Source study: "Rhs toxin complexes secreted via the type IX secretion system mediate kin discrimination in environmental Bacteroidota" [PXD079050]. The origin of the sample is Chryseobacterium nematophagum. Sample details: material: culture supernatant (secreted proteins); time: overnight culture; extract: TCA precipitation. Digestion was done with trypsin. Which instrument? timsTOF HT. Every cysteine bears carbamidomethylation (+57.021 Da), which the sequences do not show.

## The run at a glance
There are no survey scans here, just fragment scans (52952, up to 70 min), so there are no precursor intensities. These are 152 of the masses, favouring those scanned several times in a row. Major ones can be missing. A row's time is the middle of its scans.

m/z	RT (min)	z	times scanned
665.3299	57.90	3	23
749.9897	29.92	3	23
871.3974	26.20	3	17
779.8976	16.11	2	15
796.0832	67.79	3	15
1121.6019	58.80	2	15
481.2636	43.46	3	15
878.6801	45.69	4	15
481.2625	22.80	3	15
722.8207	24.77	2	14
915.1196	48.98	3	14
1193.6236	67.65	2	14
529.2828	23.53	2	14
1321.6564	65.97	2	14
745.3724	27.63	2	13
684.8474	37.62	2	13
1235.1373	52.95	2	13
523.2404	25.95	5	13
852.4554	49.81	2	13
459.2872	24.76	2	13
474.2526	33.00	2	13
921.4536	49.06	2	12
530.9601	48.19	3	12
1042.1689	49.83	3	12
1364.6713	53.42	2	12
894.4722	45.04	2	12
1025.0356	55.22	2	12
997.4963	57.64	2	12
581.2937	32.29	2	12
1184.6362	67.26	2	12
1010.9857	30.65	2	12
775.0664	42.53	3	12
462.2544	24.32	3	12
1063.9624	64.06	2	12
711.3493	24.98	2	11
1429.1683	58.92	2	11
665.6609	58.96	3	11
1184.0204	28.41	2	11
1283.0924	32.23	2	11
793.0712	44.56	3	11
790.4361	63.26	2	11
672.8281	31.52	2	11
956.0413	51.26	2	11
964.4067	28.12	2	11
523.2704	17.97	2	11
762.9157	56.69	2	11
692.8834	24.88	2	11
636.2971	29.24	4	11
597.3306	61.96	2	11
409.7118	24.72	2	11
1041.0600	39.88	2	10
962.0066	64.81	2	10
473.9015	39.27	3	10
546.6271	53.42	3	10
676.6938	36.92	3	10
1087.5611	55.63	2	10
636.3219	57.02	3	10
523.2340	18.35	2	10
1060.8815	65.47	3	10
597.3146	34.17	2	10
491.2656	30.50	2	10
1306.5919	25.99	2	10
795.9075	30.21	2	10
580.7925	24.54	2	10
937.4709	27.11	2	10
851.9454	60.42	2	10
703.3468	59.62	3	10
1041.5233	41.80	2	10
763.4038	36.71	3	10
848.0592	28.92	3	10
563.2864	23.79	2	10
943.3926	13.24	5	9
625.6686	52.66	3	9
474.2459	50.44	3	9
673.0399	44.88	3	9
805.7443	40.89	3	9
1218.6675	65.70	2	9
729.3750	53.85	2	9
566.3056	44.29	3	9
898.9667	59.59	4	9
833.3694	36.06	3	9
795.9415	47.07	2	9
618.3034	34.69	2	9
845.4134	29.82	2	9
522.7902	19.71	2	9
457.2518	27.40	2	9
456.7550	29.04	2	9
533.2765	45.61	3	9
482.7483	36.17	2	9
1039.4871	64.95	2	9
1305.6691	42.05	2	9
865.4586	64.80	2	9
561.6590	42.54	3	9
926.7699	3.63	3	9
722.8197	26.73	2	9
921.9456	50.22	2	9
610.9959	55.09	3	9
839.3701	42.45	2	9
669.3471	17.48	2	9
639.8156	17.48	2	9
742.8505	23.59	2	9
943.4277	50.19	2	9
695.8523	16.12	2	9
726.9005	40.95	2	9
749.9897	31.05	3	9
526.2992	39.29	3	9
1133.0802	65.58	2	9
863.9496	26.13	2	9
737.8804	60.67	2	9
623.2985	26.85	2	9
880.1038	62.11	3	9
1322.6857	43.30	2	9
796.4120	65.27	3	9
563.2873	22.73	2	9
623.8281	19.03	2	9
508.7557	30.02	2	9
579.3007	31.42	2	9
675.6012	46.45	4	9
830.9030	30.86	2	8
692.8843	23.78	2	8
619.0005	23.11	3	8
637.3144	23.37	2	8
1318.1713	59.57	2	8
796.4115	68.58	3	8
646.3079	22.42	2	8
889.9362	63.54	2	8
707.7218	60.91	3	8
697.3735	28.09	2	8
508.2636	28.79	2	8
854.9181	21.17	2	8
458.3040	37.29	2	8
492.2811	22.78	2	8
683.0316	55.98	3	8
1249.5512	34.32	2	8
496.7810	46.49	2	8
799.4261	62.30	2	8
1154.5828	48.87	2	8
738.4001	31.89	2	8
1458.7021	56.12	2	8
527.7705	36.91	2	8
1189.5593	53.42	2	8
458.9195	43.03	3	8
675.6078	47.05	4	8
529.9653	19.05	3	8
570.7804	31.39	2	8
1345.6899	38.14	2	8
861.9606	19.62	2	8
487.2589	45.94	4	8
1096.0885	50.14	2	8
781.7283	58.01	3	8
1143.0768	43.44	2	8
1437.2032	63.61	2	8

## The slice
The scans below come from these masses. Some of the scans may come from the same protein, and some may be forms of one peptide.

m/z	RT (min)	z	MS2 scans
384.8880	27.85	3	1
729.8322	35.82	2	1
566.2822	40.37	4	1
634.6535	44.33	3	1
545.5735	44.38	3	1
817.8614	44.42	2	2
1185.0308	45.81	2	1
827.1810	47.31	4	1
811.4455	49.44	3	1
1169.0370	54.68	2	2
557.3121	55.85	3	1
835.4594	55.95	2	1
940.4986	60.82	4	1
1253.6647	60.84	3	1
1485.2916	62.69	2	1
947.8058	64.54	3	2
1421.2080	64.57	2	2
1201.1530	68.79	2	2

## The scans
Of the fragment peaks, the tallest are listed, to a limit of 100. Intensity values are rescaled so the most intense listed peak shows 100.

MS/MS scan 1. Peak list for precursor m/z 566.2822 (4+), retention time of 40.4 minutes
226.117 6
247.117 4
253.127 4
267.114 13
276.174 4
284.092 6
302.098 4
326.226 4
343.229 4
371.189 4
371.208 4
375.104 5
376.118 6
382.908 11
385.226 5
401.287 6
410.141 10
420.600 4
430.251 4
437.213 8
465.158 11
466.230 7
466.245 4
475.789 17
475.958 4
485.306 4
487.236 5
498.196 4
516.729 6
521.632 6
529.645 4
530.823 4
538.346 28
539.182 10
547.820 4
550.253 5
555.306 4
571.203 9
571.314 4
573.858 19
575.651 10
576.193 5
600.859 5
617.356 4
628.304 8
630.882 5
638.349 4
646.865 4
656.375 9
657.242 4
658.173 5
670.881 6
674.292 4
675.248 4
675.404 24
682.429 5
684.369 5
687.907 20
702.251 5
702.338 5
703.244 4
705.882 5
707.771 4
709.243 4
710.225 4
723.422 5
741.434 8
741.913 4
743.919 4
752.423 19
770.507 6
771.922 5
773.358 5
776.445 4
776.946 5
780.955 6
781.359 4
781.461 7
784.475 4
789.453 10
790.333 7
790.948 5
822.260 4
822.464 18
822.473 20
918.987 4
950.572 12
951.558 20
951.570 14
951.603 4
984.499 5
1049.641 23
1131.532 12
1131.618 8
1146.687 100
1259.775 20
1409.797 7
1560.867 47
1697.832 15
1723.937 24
Proposed peptides:
1. YMDEYGEDIPVKFHHLIR (prob. 99%)
From: Dihydroorotase (D1632_04450, A0A3M7LFV7)
Fragment annotation:
ion	m/z
y3	401.287
y4	538.346
y5	675.404
y6	822.473
y7	950.572
y7²⁺	475.789
y8	1049.641
y9	1146.687
y9²⁺	573.858
y9³⁺	382.908
y10	1259.775
y10³⁺	420.600
y11²⁺	687.907
y12²⁺	752.423
y13	1560.867
y14	1723.937
y16²⁺	984.499
b3	410.141
b4	539.182
b5	702.251
y12-NH3²⁺	743.919
y13-H2O²⁺	771.922
a2	267.114
GED internal	302.098
MDE internal	376.118
y7 13C	951.570

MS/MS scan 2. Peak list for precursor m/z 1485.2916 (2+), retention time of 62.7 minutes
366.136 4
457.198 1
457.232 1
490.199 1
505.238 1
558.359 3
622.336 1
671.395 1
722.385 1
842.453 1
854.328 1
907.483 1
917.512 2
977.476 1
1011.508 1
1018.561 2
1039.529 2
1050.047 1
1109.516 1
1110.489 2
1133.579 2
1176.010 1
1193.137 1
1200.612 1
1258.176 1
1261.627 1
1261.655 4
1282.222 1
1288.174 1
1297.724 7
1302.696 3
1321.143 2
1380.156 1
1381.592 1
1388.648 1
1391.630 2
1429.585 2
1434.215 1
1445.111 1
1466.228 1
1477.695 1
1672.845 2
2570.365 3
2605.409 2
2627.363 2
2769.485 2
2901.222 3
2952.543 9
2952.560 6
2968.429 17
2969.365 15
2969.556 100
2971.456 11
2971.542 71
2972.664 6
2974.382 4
Proposed peptides:
1. SAIAGGITSFIDQPNTVPNAVTQELLANK (prob. 90%)
From: Dihydroorotase (D1632_04450, A0A3M7LFV7)
Fragment annotation:
ion	m/z
y5	558.359
y12	1297.724
y22²⁺	1200.612
y24	2570.365
y25	2627.363
b6	457.232
b11	1018.561
b12	1133.579
b13	1261.655
b17	1672.845
precursor	2969.556

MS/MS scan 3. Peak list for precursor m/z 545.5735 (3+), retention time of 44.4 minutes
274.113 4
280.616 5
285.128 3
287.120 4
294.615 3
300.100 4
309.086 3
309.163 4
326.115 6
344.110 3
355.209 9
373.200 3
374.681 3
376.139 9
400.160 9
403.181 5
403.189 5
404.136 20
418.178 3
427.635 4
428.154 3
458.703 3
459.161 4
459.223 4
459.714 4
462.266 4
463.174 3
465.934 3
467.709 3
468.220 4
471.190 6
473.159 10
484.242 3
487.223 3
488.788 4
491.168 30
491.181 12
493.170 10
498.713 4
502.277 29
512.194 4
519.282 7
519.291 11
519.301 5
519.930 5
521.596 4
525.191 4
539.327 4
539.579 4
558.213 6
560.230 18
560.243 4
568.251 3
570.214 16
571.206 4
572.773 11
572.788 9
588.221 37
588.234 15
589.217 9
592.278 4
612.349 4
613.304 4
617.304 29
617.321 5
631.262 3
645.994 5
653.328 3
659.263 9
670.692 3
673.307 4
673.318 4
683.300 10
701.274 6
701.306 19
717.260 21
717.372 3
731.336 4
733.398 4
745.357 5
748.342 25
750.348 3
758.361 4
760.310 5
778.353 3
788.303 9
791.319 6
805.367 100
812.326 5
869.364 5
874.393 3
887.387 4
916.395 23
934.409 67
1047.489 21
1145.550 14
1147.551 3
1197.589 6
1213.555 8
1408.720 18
Proposed peptides:
1. CGWSPLEGMDFHAK (prob. 99%)
From: Dihydroorotase (D1632_04450, A0A3M7LFV7)
Fragment annotation:
ion	m/z
y3	355.209
y4	502.277
y5	617.304
y6	748.342
y6²⁺	374.681
y7	805.367
y7²⁺	403.189
y8	934.409
y8²⁺	467.709
y9	1047.489
y10²⁺	572.773
b3	404.136
b4	491.168
b5	588.221
b6	701.306
b8	887.387
y8-H2O	916.395
y8-H2O²⁺	458.703
y11-H2O	1213.555
b4-H2O	473.159
b5-H2O	570.214
b6-H2O	683.300
b7-H2O	812.326
b8-H2O	869.364
a3	376.139
a4	463.174
a5	560.230
precursor-H2O³⁺	539.579
DFH internal	400.160

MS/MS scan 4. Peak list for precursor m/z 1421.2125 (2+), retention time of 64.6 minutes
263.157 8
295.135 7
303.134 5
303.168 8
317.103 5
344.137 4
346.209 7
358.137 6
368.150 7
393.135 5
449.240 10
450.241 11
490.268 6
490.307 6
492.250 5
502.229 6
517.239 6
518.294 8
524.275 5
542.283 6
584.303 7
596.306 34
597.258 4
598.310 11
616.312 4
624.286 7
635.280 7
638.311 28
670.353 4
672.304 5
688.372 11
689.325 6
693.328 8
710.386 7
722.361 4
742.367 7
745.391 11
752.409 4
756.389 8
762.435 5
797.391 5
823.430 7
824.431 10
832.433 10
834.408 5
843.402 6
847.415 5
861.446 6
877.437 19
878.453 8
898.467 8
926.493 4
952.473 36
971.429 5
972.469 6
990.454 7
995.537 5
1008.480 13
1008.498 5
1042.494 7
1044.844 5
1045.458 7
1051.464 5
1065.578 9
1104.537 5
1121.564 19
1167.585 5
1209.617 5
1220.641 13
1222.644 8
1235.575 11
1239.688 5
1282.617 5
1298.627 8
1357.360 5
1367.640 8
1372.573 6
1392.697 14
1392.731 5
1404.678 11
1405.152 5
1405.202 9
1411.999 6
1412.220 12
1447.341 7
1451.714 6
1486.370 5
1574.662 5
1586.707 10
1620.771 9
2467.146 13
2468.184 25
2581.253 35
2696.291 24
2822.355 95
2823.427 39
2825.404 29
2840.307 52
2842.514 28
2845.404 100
Proposed peptides:
1. LFLGSSTGNMLVDNPETLENIFSNTK (prob. 99%)
From: Dihydroorotase (D1632_04450, A0A3M7LFV7)
Fragment annotation:
ion	m/z
y4	449.240
y5	596.306
y7	823.430
y8	952.473
y9	1065.578
y12	1392.697
y23	2468.184
y24	2581.253
b5	518.294
b9	877.437
b10	1008.480
b11	1121.564
b12	1220.641
y24-NH3²⁺	1282.617
b7-H2O	688.372
b8-H2O	745.391
b10-H2O	990.454
b11-NH3	1104.537
precursor-H2O²⁺	1412.220

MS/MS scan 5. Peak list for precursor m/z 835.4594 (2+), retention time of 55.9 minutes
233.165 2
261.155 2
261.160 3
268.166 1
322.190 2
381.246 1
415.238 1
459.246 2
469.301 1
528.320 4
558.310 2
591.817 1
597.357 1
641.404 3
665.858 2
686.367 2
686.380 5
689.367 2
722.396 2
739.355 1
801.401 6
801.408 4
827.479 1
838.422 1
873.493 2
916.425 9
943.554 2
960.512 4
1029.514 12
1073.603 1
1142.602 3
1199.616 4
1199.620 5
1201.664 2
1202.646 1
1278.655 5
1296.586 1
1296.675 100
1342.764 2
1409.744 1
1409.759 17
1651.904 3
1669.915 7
Proposed peptides:
1. FLLPGIIDDQVHFR (prob. 99%)
From: Dihydroorotase (D1632_04450, A0A3M7LFV7)
Fragment annotation:
ion	m/z
y2	322.190
y3	459.246
y4	558.310
y5	686.367
y6	801.401
y7	916.425
y8	1029.514
y9	1142.602
y10	1199.616
y11	1296.675
y12	1409.759
b2	261.160
b5	528.320
b6	641.404
y11-H2O	1278.655
b12-H2O²⁺	665.858
a2	233.165
precursor	1669.915
LPG internal	268.166

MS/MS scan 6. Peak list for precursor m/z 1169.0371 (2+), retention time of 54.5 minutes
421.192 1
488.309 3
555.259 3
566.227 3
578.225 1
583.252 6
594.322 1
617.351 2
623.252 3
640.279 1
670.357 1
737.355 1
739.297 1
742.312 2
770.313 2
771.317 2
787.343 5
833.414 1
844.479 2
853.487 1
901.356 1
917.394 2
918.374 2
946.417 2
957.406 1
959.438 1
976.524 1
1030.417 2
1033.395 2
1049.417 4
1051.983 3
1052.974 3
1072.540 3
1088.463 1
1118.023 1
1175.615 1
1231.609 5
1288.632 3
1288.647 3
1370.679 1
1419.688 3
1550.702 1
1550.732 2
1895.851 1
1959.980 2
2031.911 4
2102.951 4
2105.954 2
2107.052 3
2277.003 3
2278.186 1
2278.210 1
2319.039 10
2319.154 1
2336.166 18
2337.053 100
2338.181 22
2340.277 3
Proposed peptides:
1. AYANYGFMMGGTNDNLEEVLK (prob. 99%)
From: Dihydroorotase (D1632_04450, A0A3M7LFV7)
Fragment annotation:
ion	m/z
y4	488.309
y5	617.351
y7	844.479
y11	1231.609
y12	1288.632
y13	1419.688
y14	1550.732
y17²⁺	959.438
y18	2031.911
y19	2102.951
y19²⁺	1051.983
b5	583.252
b6	640.279
b7	787.343
b8	918.374
b9	1049.417
b5-NH3	566.227
b6-NH3	623.252
b7-NH3	770.313
b8-NH3	901.356
a5	555.259
precursor	2337.053

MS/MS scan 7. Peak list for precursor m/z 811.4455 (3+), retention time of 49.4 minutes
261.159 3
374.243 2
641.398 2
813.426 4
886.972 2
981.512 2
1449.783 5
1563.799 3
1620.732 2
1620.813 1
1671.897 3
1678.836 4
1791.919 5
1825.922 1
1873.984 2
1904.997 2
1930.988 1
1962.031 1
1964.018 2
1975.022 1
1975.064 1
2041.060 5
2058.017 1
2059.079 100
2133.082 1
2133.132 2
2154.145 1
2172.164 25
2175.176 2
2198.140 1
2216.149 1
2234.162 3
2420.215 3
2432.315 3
Compared with scan 5, the neutral mass is about 762.41 Da heavier. Shared peaks include that scan's b2 and b6. Shifted by that mass: scan 5's y6 to 1563.799 (y13 here), y7 to 1678.836 (y14 here), y8 to 1791.919 (y15 here), y9 to 1904.997 (y16 here), y10 to 1962.031 (y17 here).
Proposed peptides:
1. FLLPGIIDDQVHFREPGLTHK (prob. 90%)
From: Dihydroorotase (D1632_04450, A0A3M7LFV7)
Fragment annotation:
ion	m/z
y13	1563.799
y14	1678.836
y15	1791.919
y16	1904.997
y17	1962.031
y17²⁺	981.512
y18	2059.079
y19	2172.164
b2	261.159
b3	374.243
b6	641.398
y18-H2O	2041.060
y19-H2O	2154.145
precursor	2432.315

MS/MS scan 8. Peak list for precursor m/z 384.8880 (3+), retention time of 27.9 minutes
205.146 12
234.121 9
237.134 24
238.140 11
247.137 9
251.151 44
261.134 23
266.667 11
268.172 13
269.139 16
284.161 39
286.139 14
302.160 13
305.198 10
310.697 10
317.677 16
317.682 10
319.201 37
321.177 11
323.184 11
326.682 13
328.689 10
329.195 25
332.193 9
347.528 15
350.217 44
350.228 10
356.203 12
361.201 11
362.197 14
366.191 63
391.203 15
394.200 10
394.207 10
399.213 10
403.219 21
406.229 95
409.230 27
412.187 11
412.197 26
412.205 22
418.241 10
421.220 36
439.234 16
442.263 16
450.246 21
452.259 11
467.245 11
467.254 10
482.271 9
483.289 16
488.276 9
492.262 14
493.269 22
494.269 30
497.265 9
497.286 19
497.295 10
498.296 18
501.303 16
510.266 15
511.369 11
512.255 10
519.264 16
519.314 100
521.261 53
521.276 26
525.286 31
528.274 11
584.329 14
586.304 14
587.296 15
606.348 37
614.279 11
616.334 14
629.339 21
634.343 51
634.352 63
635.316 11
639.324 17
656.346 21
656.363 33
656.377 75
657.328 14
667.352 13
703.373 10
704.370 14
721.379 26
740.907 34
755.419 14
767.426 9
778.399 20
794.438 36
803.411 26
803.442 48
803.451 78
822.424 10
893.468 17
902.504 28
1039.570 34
Proposed peptides:
1. LHVFHLSTAK (prob. 99%)
From: Dihydroorotase (D1632_04450, A0A3M7LFV7)
Fragment annotation:
ion	m/z
y3	319.201
y4	406.229
y5	519.314
y6	656.377
y6²⁺	328.689
y7	803.442
y8	902.504
y9	1039.570
b2	251.151
b3	350.217
b4	497.286
b5	634.343
b5²⁺	317.677
y5-H2O	501.303
b5-H2O	616.334
a5	606.348
HLST internal	439.234
HVFH internal	521.261

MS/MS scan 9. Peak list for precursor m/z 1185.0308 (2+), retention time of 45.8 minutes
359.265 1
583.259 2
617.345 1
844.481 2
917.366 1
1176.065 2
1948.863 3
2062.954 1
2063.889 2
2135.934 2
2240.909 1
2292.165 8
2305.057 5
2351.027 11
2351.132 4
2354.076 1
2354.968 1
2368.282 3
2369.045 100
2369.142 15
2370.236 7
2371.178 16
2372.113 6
Against scan 6, this peptide measures about 31.99 Da heavier. The peaks in common include scan 6's b5, y5 and y7. Moved by the same mass: scan 6's y18 to 2063.889.
Proposed peptides:
1. AYANYGFM(+15.99)M(+15.99)GGTNDNLEEVLK (prob. 90%)
From: Dihydroorotase (D1632_04450, A0A3M7LFV7)
Fragment annotation:
ion	m/z
y3	359.265
y5	617.345
y7	844.481
y18	2063.889
b5	583.259
b8-NH3	917.366
precursor	2369.045

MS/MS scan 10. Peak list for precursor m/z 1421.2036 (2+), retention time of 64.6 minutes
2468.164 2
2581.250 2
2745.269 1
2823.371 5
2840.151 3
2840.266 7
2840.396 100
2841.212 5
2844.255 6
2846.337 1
Proposed peptides:
1. LFLGSSTGNMLVDNPETLENIFSNTK (prob. 60%)
From: Dihydroorotase (D1632_04450, A0A3M7LFV7), if the peptide is right
Fragment annotation:
ion	m/z
y23	2468.164
y24	2581.250

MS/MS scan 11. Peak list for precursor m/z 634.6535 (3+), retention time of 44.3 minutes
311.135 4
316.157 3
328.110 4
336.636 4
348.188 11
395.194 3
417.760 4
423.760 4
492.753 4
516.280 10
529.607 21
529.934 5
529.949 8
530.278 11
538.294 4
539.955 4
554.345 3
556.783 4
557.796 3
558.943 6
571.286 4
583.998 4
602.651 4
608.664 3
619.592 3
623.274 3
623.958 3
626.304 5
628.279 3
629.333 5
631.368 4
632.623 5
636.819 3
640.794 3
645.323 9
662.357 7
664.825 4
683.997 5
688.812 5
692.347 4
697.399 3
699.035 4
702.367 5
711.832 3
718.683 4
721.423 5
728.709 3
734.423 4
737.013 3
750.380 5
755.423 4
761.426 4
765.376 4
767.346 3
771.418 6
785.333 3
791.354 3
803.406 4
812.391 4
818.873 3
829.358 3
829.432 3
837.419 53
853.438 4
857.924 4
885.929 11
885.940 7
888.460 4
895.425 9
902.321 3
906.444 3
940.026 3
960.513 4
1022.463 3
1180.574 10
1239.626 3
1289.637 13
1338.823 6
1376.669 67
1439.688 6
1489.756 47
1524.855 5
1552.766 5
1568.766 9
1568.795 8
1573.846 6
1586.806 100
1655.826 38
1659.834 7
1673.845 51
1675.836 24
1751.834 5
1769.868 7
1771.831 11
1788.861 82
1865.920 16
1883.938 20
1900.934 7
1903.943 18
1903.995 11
Proposed peptides:
1. IDSPISEEADRIIDGSGK (prob. 99%)
From: Dihydroorotase (D1632_04450, A0A3M7LFV7)
Fragment annotation:
ion	m/z
y4	348.188
y9	960.513
y10²⁺	516.280
y12	1289.637
y12²⁺	645.323
y13	1376.669
y14	1489.756
y15	1586.806
y15³⁺	529.607
y16	1673.845
y16²⁺	837.419
y17	1788.861
y15-H2O	1568.795
y16-H2O	1655.826
y17-NH3	1771.831
y17-H2O²⁺	885.929
b4-H2O	395.194

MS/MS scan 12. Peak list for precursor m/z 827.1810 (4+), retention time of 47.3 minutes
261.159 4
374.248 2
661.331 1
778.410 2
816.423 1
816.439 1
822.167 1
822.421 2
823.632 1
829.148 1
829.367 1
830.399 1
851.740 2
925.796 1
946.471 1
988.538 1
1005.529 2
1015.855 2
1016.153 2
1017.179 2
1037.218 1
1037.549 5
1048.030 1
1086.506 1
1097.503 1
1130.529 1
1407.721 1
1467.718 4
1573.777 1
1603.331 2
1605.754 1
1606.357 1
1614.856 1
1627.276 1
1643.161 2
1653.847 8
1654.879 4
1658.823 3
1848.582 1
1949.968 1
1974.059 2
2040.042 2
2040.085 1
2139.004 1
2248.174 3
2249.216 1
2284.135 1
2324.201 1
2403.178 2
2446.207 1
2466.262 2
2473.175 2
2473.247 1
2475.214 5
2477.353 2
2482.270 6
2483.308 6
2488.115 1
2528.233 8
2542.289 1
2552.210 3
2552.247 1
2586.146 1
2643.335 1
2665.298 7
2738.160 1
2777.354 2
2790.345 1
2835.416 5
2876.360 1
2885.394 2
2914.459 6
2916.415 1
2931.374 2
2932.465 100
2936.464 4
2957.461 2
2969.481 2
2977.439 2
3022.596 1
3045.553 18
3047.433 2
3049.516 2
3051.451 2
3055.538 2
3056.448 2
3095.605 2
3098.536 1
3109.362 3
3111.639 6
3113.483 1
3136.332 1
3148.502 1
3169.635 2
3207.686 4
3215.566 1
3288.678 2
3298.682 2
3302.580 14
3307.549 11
Relative to scan 7, this peptide measures about 873.38 Da heavier. Recurring here: scan 7's b2 and b3. Moved by the same mass: scan 7's y14 to 2552.210 (y22 here), y15 to 2665.298 (y23 here), y17 to 2835.416 (y25 here), y18 to 2932.465 (y26 here), y19 to 3045.553 (y27 here).
Proposed peptides:
1. FLLPGIIDDQVHFREPGLTHKGDIESESR (prob. 60%)
From: Dihydroorotase (D1632_04450, A0A3M7LFV7), if the peptide is right
Fragment annotation:
ion	m/z
y18²⁺	1048.030
y22	2552.210
y23	2665.298
y25	2835.416
y26	2932.465
y27	3045.553
y27³⁺	1015.855
b2	261.159
b3	374.248
y26-H2O	2914.459

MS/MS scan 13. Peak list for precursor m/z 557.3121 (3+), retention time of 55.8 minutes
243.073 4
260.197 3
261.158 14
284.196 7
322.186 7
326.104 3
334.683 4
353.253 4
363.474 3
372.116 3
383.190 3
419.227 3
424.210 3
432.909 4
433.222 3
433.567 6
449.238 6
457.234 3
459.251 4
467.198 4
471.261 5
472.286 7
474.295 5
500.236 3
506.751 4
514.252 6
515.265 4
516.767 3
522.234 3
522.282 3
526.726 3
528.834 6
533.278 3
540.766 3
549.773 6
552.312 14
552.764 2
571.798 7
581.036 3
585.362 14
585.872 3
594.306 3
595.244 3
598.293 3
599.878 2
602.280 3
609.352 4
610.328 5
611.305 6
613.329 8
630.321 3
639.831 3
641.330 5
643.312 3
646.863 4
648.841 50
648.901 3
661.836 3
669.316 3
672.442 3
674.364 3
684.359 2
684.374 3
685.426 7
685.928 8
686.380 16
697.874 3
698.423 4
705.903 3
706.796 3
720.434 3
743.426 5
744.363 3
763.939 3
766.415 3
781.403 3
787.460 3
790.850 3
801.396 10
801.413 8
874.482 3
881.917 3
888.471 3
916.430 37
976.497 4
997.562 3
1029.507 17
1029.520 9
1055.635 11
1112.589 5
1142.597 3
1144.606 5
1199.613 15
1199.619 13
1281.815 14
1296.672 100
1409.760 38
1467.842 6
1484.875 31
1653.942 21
The same neutral mass as scan 5, at another charge and at about the same time. Recurring here: scan 5's y5, y6, y7, y8, y9, y10, y11 and y12.
Proposed peptides:
1. FLLPGIIDDQVHFR (prob. 99%)
From: Dihydroorotase (D1632_04450, A0A3M7LFV7)
Fragment annotation:
ion	m/z
y2	322.186
y3	459.251
y5	686.380
y6	801.396
y7	916.430
y8	1029.507
y8²⁺	515.265
y9	1142.597
y9²⁺	571.798
y10	1199.619
y11	1296.672
y11²⁺	648.841
y12	1409.760
b2	261.158
b10	1112.589
y8-NH3²⁺	506.751
y11-H2O²⁺	639.831
GII internal	284.196
PGIIDD internal	611.305

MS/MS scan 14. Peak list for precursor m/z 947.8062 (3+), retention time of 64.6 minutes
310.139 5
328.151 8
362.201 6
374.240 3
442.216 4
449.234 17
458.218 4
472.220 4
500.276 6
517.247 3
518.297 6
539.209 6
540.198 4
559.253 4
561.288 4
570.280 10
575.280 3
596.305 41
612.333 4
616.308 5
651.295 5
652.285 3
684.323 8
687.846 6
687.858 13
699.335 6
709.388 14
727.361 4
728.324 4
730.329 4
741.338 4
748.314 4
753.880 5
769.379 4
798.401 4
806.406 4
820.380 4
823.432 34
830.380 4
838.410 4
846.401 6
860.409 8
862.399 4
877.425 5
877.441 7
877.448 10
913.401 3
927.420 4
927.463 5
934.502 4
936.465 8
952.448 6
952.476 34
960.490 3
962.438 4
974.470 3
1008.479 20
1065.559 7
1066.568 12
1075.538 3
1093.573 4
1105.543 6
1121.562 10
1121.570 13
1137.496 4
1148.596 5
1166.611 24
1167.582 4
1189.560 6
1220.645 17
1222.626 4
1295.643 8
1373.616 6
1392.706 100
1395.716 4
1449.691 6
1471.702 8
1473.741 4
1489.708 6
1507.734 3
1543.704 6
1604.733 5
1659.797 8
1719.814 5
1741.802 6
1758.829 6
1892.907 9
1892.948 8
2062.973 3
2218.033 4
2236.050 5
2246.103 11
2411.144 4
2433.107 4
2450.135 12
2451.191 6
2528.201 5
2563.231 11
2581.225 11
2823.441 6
The same neutral mass as scan 4, at another charge and at about the same time. The peaks in common include that scan's b12, y4, y5, y7, y8, y9, y12 and y24.
Proposed peptides:
1. LFLGSSTGNMLVDNPETLENIFSNTK (prob. 99%)
From: Dihydroorotase (D1632_04450, A0A3M7LFV7)
Fragment annotation:
ion	m/z
y3	362.201
y4	449.234
y5	596.305
y6	709.388
y7	823.432
y8	952.476
y9	1065.559
y10	1166.611
y11	1295.643
y12	1392.706
y13²⁺	753.880
y22	2411.144
y24	2581.225
b3	374.240
b5	518.297
b9	877.441
b10	1008.479
b11	1121.562
b12	1220.645
b14	1449.691
b21	2246.103
y7-NH3	806.406
y10-H2O	1148.596
y12-H2O²⁺	687.846
y13-NH3	1489.708
y14-NH3	1604.733
y17-NH3²⁺	974.470
y23-H2O	2450.135
y24-H2O	2563.231
b9-NH3	860.409
b17-H2O	1758.829
a11	1093.573
PET-H2O internal	310.139
PET internal	328.151
PETLE internal	570.280
PETLEN internal	684.323

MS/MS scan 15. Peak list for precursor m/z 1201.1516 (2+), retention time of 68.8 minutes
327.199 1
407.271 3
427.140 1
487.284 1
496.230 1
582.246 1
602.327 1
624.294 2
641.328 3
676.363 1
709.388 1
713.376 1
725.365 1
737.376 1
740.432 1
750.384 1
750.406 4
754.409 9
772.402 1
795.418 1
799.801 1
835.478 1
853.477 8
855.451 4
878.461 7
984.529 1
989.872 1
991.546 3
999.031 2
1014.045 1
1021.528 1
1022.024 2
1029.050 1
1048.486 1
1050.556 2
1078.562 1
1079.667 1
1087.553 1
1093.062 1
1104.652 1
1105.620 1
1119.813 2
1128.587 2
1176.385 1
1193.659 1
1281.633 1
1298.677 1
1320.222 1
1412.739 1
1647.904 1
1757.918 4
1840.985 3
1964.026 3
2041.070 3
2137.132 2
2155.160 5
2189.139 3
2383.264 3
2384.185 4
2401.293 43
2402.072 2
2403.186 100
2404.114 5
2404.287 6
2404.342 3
Proposed peptides:
1. IVNEGQIVESDILIQDDIIFK (prob. 99%)
From: Dihydroorotase (D1632_04450, A0A3M7LFV7)
Fragment annotation:
ion	m/z
y3	407.271
y6	750.406
y7	878.461
y8	991.546
y9	1104.652
y14	1647.904
y19	2189.139
b3	327.199
b6	641.328
b7	754.409
b8	853.477
y18-H2O²⁺	1029.050
b5-NH3	496.230
b6-NH3	624.294
b7-NH3	737.376
b8-H2O	835.478
precursor	2401.293

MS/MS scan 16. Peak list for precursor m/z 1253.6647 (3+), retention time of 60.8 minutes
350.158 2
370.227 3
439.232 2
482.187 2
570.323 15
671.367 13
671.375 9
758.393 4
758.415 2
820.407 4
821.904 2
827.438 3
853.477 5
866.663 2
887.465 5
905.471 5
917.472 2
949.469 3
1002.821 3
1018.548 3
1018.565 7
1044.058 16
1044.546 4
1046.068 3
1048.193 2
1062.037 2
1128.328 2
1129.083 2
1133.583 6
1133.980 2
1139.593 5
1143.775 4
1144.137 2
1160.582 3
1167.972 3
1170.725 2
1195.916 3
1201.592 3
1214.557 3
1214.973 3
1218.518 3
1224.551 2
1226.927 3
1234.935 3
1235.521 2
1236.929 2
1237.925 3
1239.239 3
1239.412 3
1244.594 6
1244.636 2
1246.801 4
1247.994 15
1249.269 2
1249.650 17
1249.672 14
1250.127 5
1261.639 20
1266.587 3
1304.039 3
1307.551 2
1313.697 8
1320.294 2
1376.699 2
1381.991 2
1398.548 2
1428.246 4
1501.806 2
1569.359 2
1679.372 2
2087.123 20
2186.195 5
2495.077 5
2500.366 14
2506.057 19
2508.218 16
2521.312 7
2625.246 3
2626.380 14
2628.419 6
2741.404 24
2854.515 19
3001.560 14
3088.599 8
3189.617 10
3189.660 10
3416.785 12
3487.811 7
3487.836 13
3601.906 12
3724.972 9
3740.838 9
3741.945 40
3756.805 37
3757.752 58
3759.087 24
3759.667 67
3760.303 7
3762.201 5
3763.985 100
Compared with scan 2, the neutral mass is about 789.40 Da heavier. Recurring here: that scan's b11, b12 and b13. Shifted by that mass: scan 2's y12 to 2087.123 (y19 here), y25 to 3416.785 (y32 here).
Proposed peptides:
1. SAIAGGITSFIDQPNTVPNAVTQELLANKYEIGAQK (prob. 90%)
From: Dihydroorotase (D1632_04450, A0A3M7LFV7)
Fragment annotation:
ion	m/z
y19	2087.123
y19²⁺	1044.058
y20	2186.195
y21²⁺	1144.137
y23²⁺	1249.672
y24	2626.380
y24²⁺	1313.697
y25	2741.404
y26	2854.515
y27	3001.560
y28	3088.599
y29	3189.660
y32	3416.785
y33	3487.811
b7	570.323
b8	671.375
b9	758.415
b10	905.471
b11	1018.565
b12	1133.583
b13	1261.639
b6-H2O	439.232
b10-H2O	887.465
b13-NH3	1244.636
b25-NH3	2508.218
precursor-NH3³⁺	1247.994

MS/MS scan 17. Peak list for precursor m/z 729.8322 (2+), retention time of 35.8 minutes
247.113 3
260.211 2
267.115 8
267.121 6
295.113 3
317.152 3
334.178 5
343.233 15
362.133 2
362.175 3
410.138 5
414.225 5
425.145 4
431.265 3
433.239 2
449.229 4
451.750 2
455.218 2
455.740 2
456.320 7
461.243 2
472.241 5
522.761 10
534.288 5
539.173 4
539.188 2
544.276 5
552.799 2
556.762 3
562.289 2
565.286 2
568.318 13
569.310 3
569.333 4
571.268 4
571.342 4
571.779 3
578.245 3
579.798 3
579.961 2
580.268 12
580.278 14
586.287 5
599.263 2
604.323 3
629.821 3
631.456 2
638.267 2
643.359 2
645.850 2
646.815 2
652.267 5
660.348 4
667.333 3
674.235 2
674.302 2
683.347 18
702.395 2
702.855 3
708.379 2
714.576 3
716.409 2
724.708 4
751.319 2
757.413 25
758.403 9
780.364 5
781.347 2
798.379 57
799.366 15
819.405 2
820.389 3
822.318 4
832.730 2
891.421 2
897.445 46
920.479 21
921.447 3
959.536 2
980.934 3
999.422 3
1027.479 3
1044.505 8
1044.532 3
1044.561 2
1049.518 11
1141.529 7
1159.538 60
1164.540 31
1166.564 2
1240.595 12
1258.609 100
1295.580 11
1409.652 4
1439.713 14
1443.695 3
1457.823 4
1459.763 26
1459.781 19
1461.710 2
Against scan 1, this peptide measures about 803.45 Da lighter. Recurring here: that scan's b3 and b4. Shifted by that mass: that scan's y9 to 343.233 (y3 here), y10 to 456.320 (y4 here), y13 to 757.413 (y7 here), y14 to 920.479 (y8 here).
Proposed peptides:
1. YMDEYGEDIPVK (prob. 99%)
From: Dihydroorotase (D1632_04450, A0A3M7LFV7)
Fragment annotation:
ion	m/z
y3	343.233
y4	456.320
y5	571.342
y7	757.413
y8	920.479
y9	1049.518
y10	1164.540
y11	1295.580
b2	295.113
b3	410.138
b4	539.188
a2	267.115

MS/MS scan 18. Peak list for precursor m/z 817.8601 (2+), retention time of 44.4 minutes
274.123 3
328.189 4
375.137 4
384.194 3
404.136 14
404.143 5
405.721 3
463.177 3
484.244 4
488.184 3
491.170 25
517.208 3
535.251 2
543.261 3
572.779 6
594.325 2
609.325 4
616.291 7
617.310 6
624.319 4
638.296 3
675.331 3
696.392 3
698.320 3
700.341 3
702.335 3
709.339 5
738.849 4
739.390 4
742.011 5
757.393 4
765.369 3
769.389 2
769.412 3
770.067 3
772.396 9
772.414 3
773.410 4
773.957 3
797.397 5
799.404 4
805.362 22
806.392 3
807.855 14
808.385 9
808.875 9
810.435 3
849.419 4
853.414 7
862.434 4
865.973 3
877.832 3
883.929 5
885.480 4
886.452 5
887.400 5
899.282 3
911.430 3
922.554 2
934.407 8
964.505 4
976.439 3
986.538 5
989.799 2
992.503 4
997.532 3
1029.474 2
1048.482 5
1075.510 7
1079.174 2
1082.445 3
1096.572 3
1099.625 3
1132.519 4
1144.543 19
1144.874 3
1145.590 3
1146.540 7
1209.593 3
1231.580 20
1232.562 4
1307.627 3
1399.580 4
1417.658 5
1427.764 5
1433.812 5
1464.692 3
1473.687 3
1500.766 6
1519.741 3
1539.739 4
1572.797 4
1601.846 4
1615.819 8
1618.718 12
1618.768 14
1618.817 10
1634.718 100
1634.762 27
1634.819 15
Same neutral mass as scan 3, in a different charge state and at about the same time. The peaks in common include that scan's b3, b4, y5, y7, y8 and y10²⁺.
Proposed peptides:
1. CGWSPLEGMDFHAK (prob. 90%)
From: Dihydroorotase (D1632_04450, A0A3M7LFV7)
Fragment annotation:
ion	m/z
y5	617.310
y7	805.362
y8	934.407
y10	1144.543
y10²⁺	572.779
y11	1231.580
y11²⁺	616.291
y12	1417.658
y12²⁺	709.339
b3	404.136
b4	491.170
y9-H2O	1029.474
b12-H2O	1399.580
a4	463.177

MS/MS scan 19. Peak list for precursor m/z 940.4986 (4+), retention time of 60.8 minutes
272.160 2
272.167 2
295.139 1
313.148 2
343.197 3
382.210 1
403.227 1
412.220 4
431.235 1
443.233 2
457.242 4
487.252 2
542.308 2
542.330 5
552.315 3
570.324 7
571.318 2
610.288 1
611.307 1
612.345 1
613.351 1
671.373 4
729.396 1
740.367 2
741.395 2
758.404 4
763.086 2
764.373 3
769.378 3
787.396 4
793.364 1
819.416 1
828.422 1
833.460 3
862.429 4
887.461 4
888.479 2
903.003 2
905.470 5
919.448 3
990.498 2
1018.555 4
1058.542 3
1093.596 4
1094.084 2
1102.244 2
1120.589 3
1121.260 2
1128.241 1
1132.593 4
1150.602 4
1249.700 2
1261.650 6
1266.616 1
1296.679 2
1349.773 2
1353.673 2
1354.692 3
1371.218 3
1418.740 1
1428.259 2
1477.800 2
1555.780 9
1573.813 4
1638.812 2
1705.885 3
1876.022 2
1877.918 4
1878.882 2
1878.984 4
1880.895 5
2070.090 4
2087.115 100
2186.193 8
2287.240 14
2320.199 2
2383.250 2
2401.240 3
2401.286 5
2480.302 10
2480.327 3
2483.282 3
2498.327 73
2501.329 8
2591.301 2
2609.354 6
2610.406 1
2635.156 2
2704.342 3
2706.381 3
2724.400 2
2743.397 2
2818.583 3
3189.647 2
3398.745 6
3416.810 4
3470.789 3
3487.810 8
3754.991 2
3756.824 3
The same neutral mass as scan 16, at another charge and at about the same time. Shared peaks include that scan's b10, b11, b13, y19, y20, y29, y32 and y33.
Proposed peptides:
1. SAIAGGITSFIDQPNTVPNAVTQELLANKYEIGAQK (prob. 99%)
From: Dihydroorotase (D1632_04450, A0A3M7LFV7)
Fragment annotation:
ion	m/z
y4	403.227
y15	1705.885
y16²⁺	903.003
y17	1876.022
y19	2087.115
y20	2186.193
y20²⁺	1093.596
y20³⁺	729.396
y21	2287.240
y21³⁺	763.086
y22	2401.286
y23	2498.327
y23³⁺	833.460
y25²⁺	1371.218
y29	3189.647
y31³⁺	1120.589
y32	3416.810
y33	3487.810
b3	272.160
b4	343.197
b6	457.242
b7	570.324
b8	671.373
b9	758.404
b10	905.470
b11	1018.555
b13	1261.650
b16	1573.813
y19-NH3	2070.090
y22-H2O	2383.250
y23-H2O	2480.302
y24-NH3	2609.354
y25-NH3	2724.400
y26-H2O²⁺	1418.740
y32-H2O	3398.745
y33-NH3	3470.789
b5-H2O	382.210
b7-H2O	552.315
b10-H2O	887.461
b16-H2O	1555.780
a7	542.330
PNT-H2O internal	295.139
PNT internal	313.148
PNTV internal	412.220

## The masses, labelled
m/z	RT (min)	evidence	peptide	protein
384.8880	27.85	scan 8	LHVFHLSTAK	Dihydroorotase (A0A3M7LFV7)
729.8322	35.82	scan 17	YMDEYGEDIPVK	Dihydroorotase (A0A3M7LFV7)
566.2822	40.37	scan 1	YMDEYGEDIPVKFHHLIR	Dihydroorotase (A0A3M7LFV7)
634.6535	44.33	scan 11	IDSPISEEADRIIDGSGK	Dihydroorotase (A0A3M7LFV7)
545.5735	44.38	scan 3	CGWSPLEGMDFHAK	Dihydroorotase (A0A3M7LFV7)
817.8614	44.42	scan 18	CGWSPLEGMDFHAK	Dihydroorotase (A0A3M7LFV7)
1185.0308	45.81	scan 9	AYANYGFM(+15.99)M(+15.99)GGTNDNLEEVLK	Dihydroorotase (A0A3M7LFV7)
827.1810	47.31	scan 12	FLLPGIIDDQVHFREPGLTHKGDIESESR (uncertain)	Dihydroorotase (A0A3M7LFV7), if the peptide is right
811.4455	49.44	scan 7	FLLPGIIDDQVHFREPGLTHK	Dihydroorotase (A0A3M7LFV7)
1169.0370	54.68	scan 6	AYANYGFMMGGTNDNLEEVLK	Dihydroorotase (A0A3M7LFV7)
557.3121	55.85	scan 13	FLLPGIIDDQVHFR	Dihydroorotase (A0A3M7LFV7)
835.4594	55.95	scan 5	FLLPGIIDDQVHFR	Dihydroorotase (A0A3M7LFV7)
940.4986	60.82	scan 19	SAIAGGITSFIDQPNTVPNAVTQELLANKYEIGAQK	Dihydroorotase (A0A3M7LFV7)
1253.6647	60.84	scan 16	SAIAGGITSFIDQPNTVPNAVTQELLANKYEIGAQK	Dihydroorotase (A0A3M7LFV7)
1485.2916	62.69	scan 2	SAIAGGITSFIDQPNTVPNAVTQELLANK	Dihydroorotase (A0A3M7LFV7)
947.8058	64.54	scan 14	LFLGSSTGNMLVDNPETLENIFSNTK	Dihydroorotase (A0A3M7LFV7)
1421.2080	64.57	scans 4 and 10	LFLGSSTGNMLVDNPETLENIFSNTK	Dihydroorotase (A0A3M7LFV7)
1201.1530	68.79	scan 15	IVNEGQIVESDILIQDDIIFK	Dihydroorotase (A0A3M7LFV7)

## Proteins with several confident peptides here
- Scans 1, 2, 3, 4, 5, 6, 7, 8, 9, 11, 13, 14, 15, 16, 17, 18 and 19: 12 peptides of Dihydroorotase (D1632_04450, A0A3M7LFV7). These scans cover residues 10-69, 78-134, 145-170, 190-207, 230-239 and 400-413 of its 445 residues. Scans 10 and 12 may belong here too.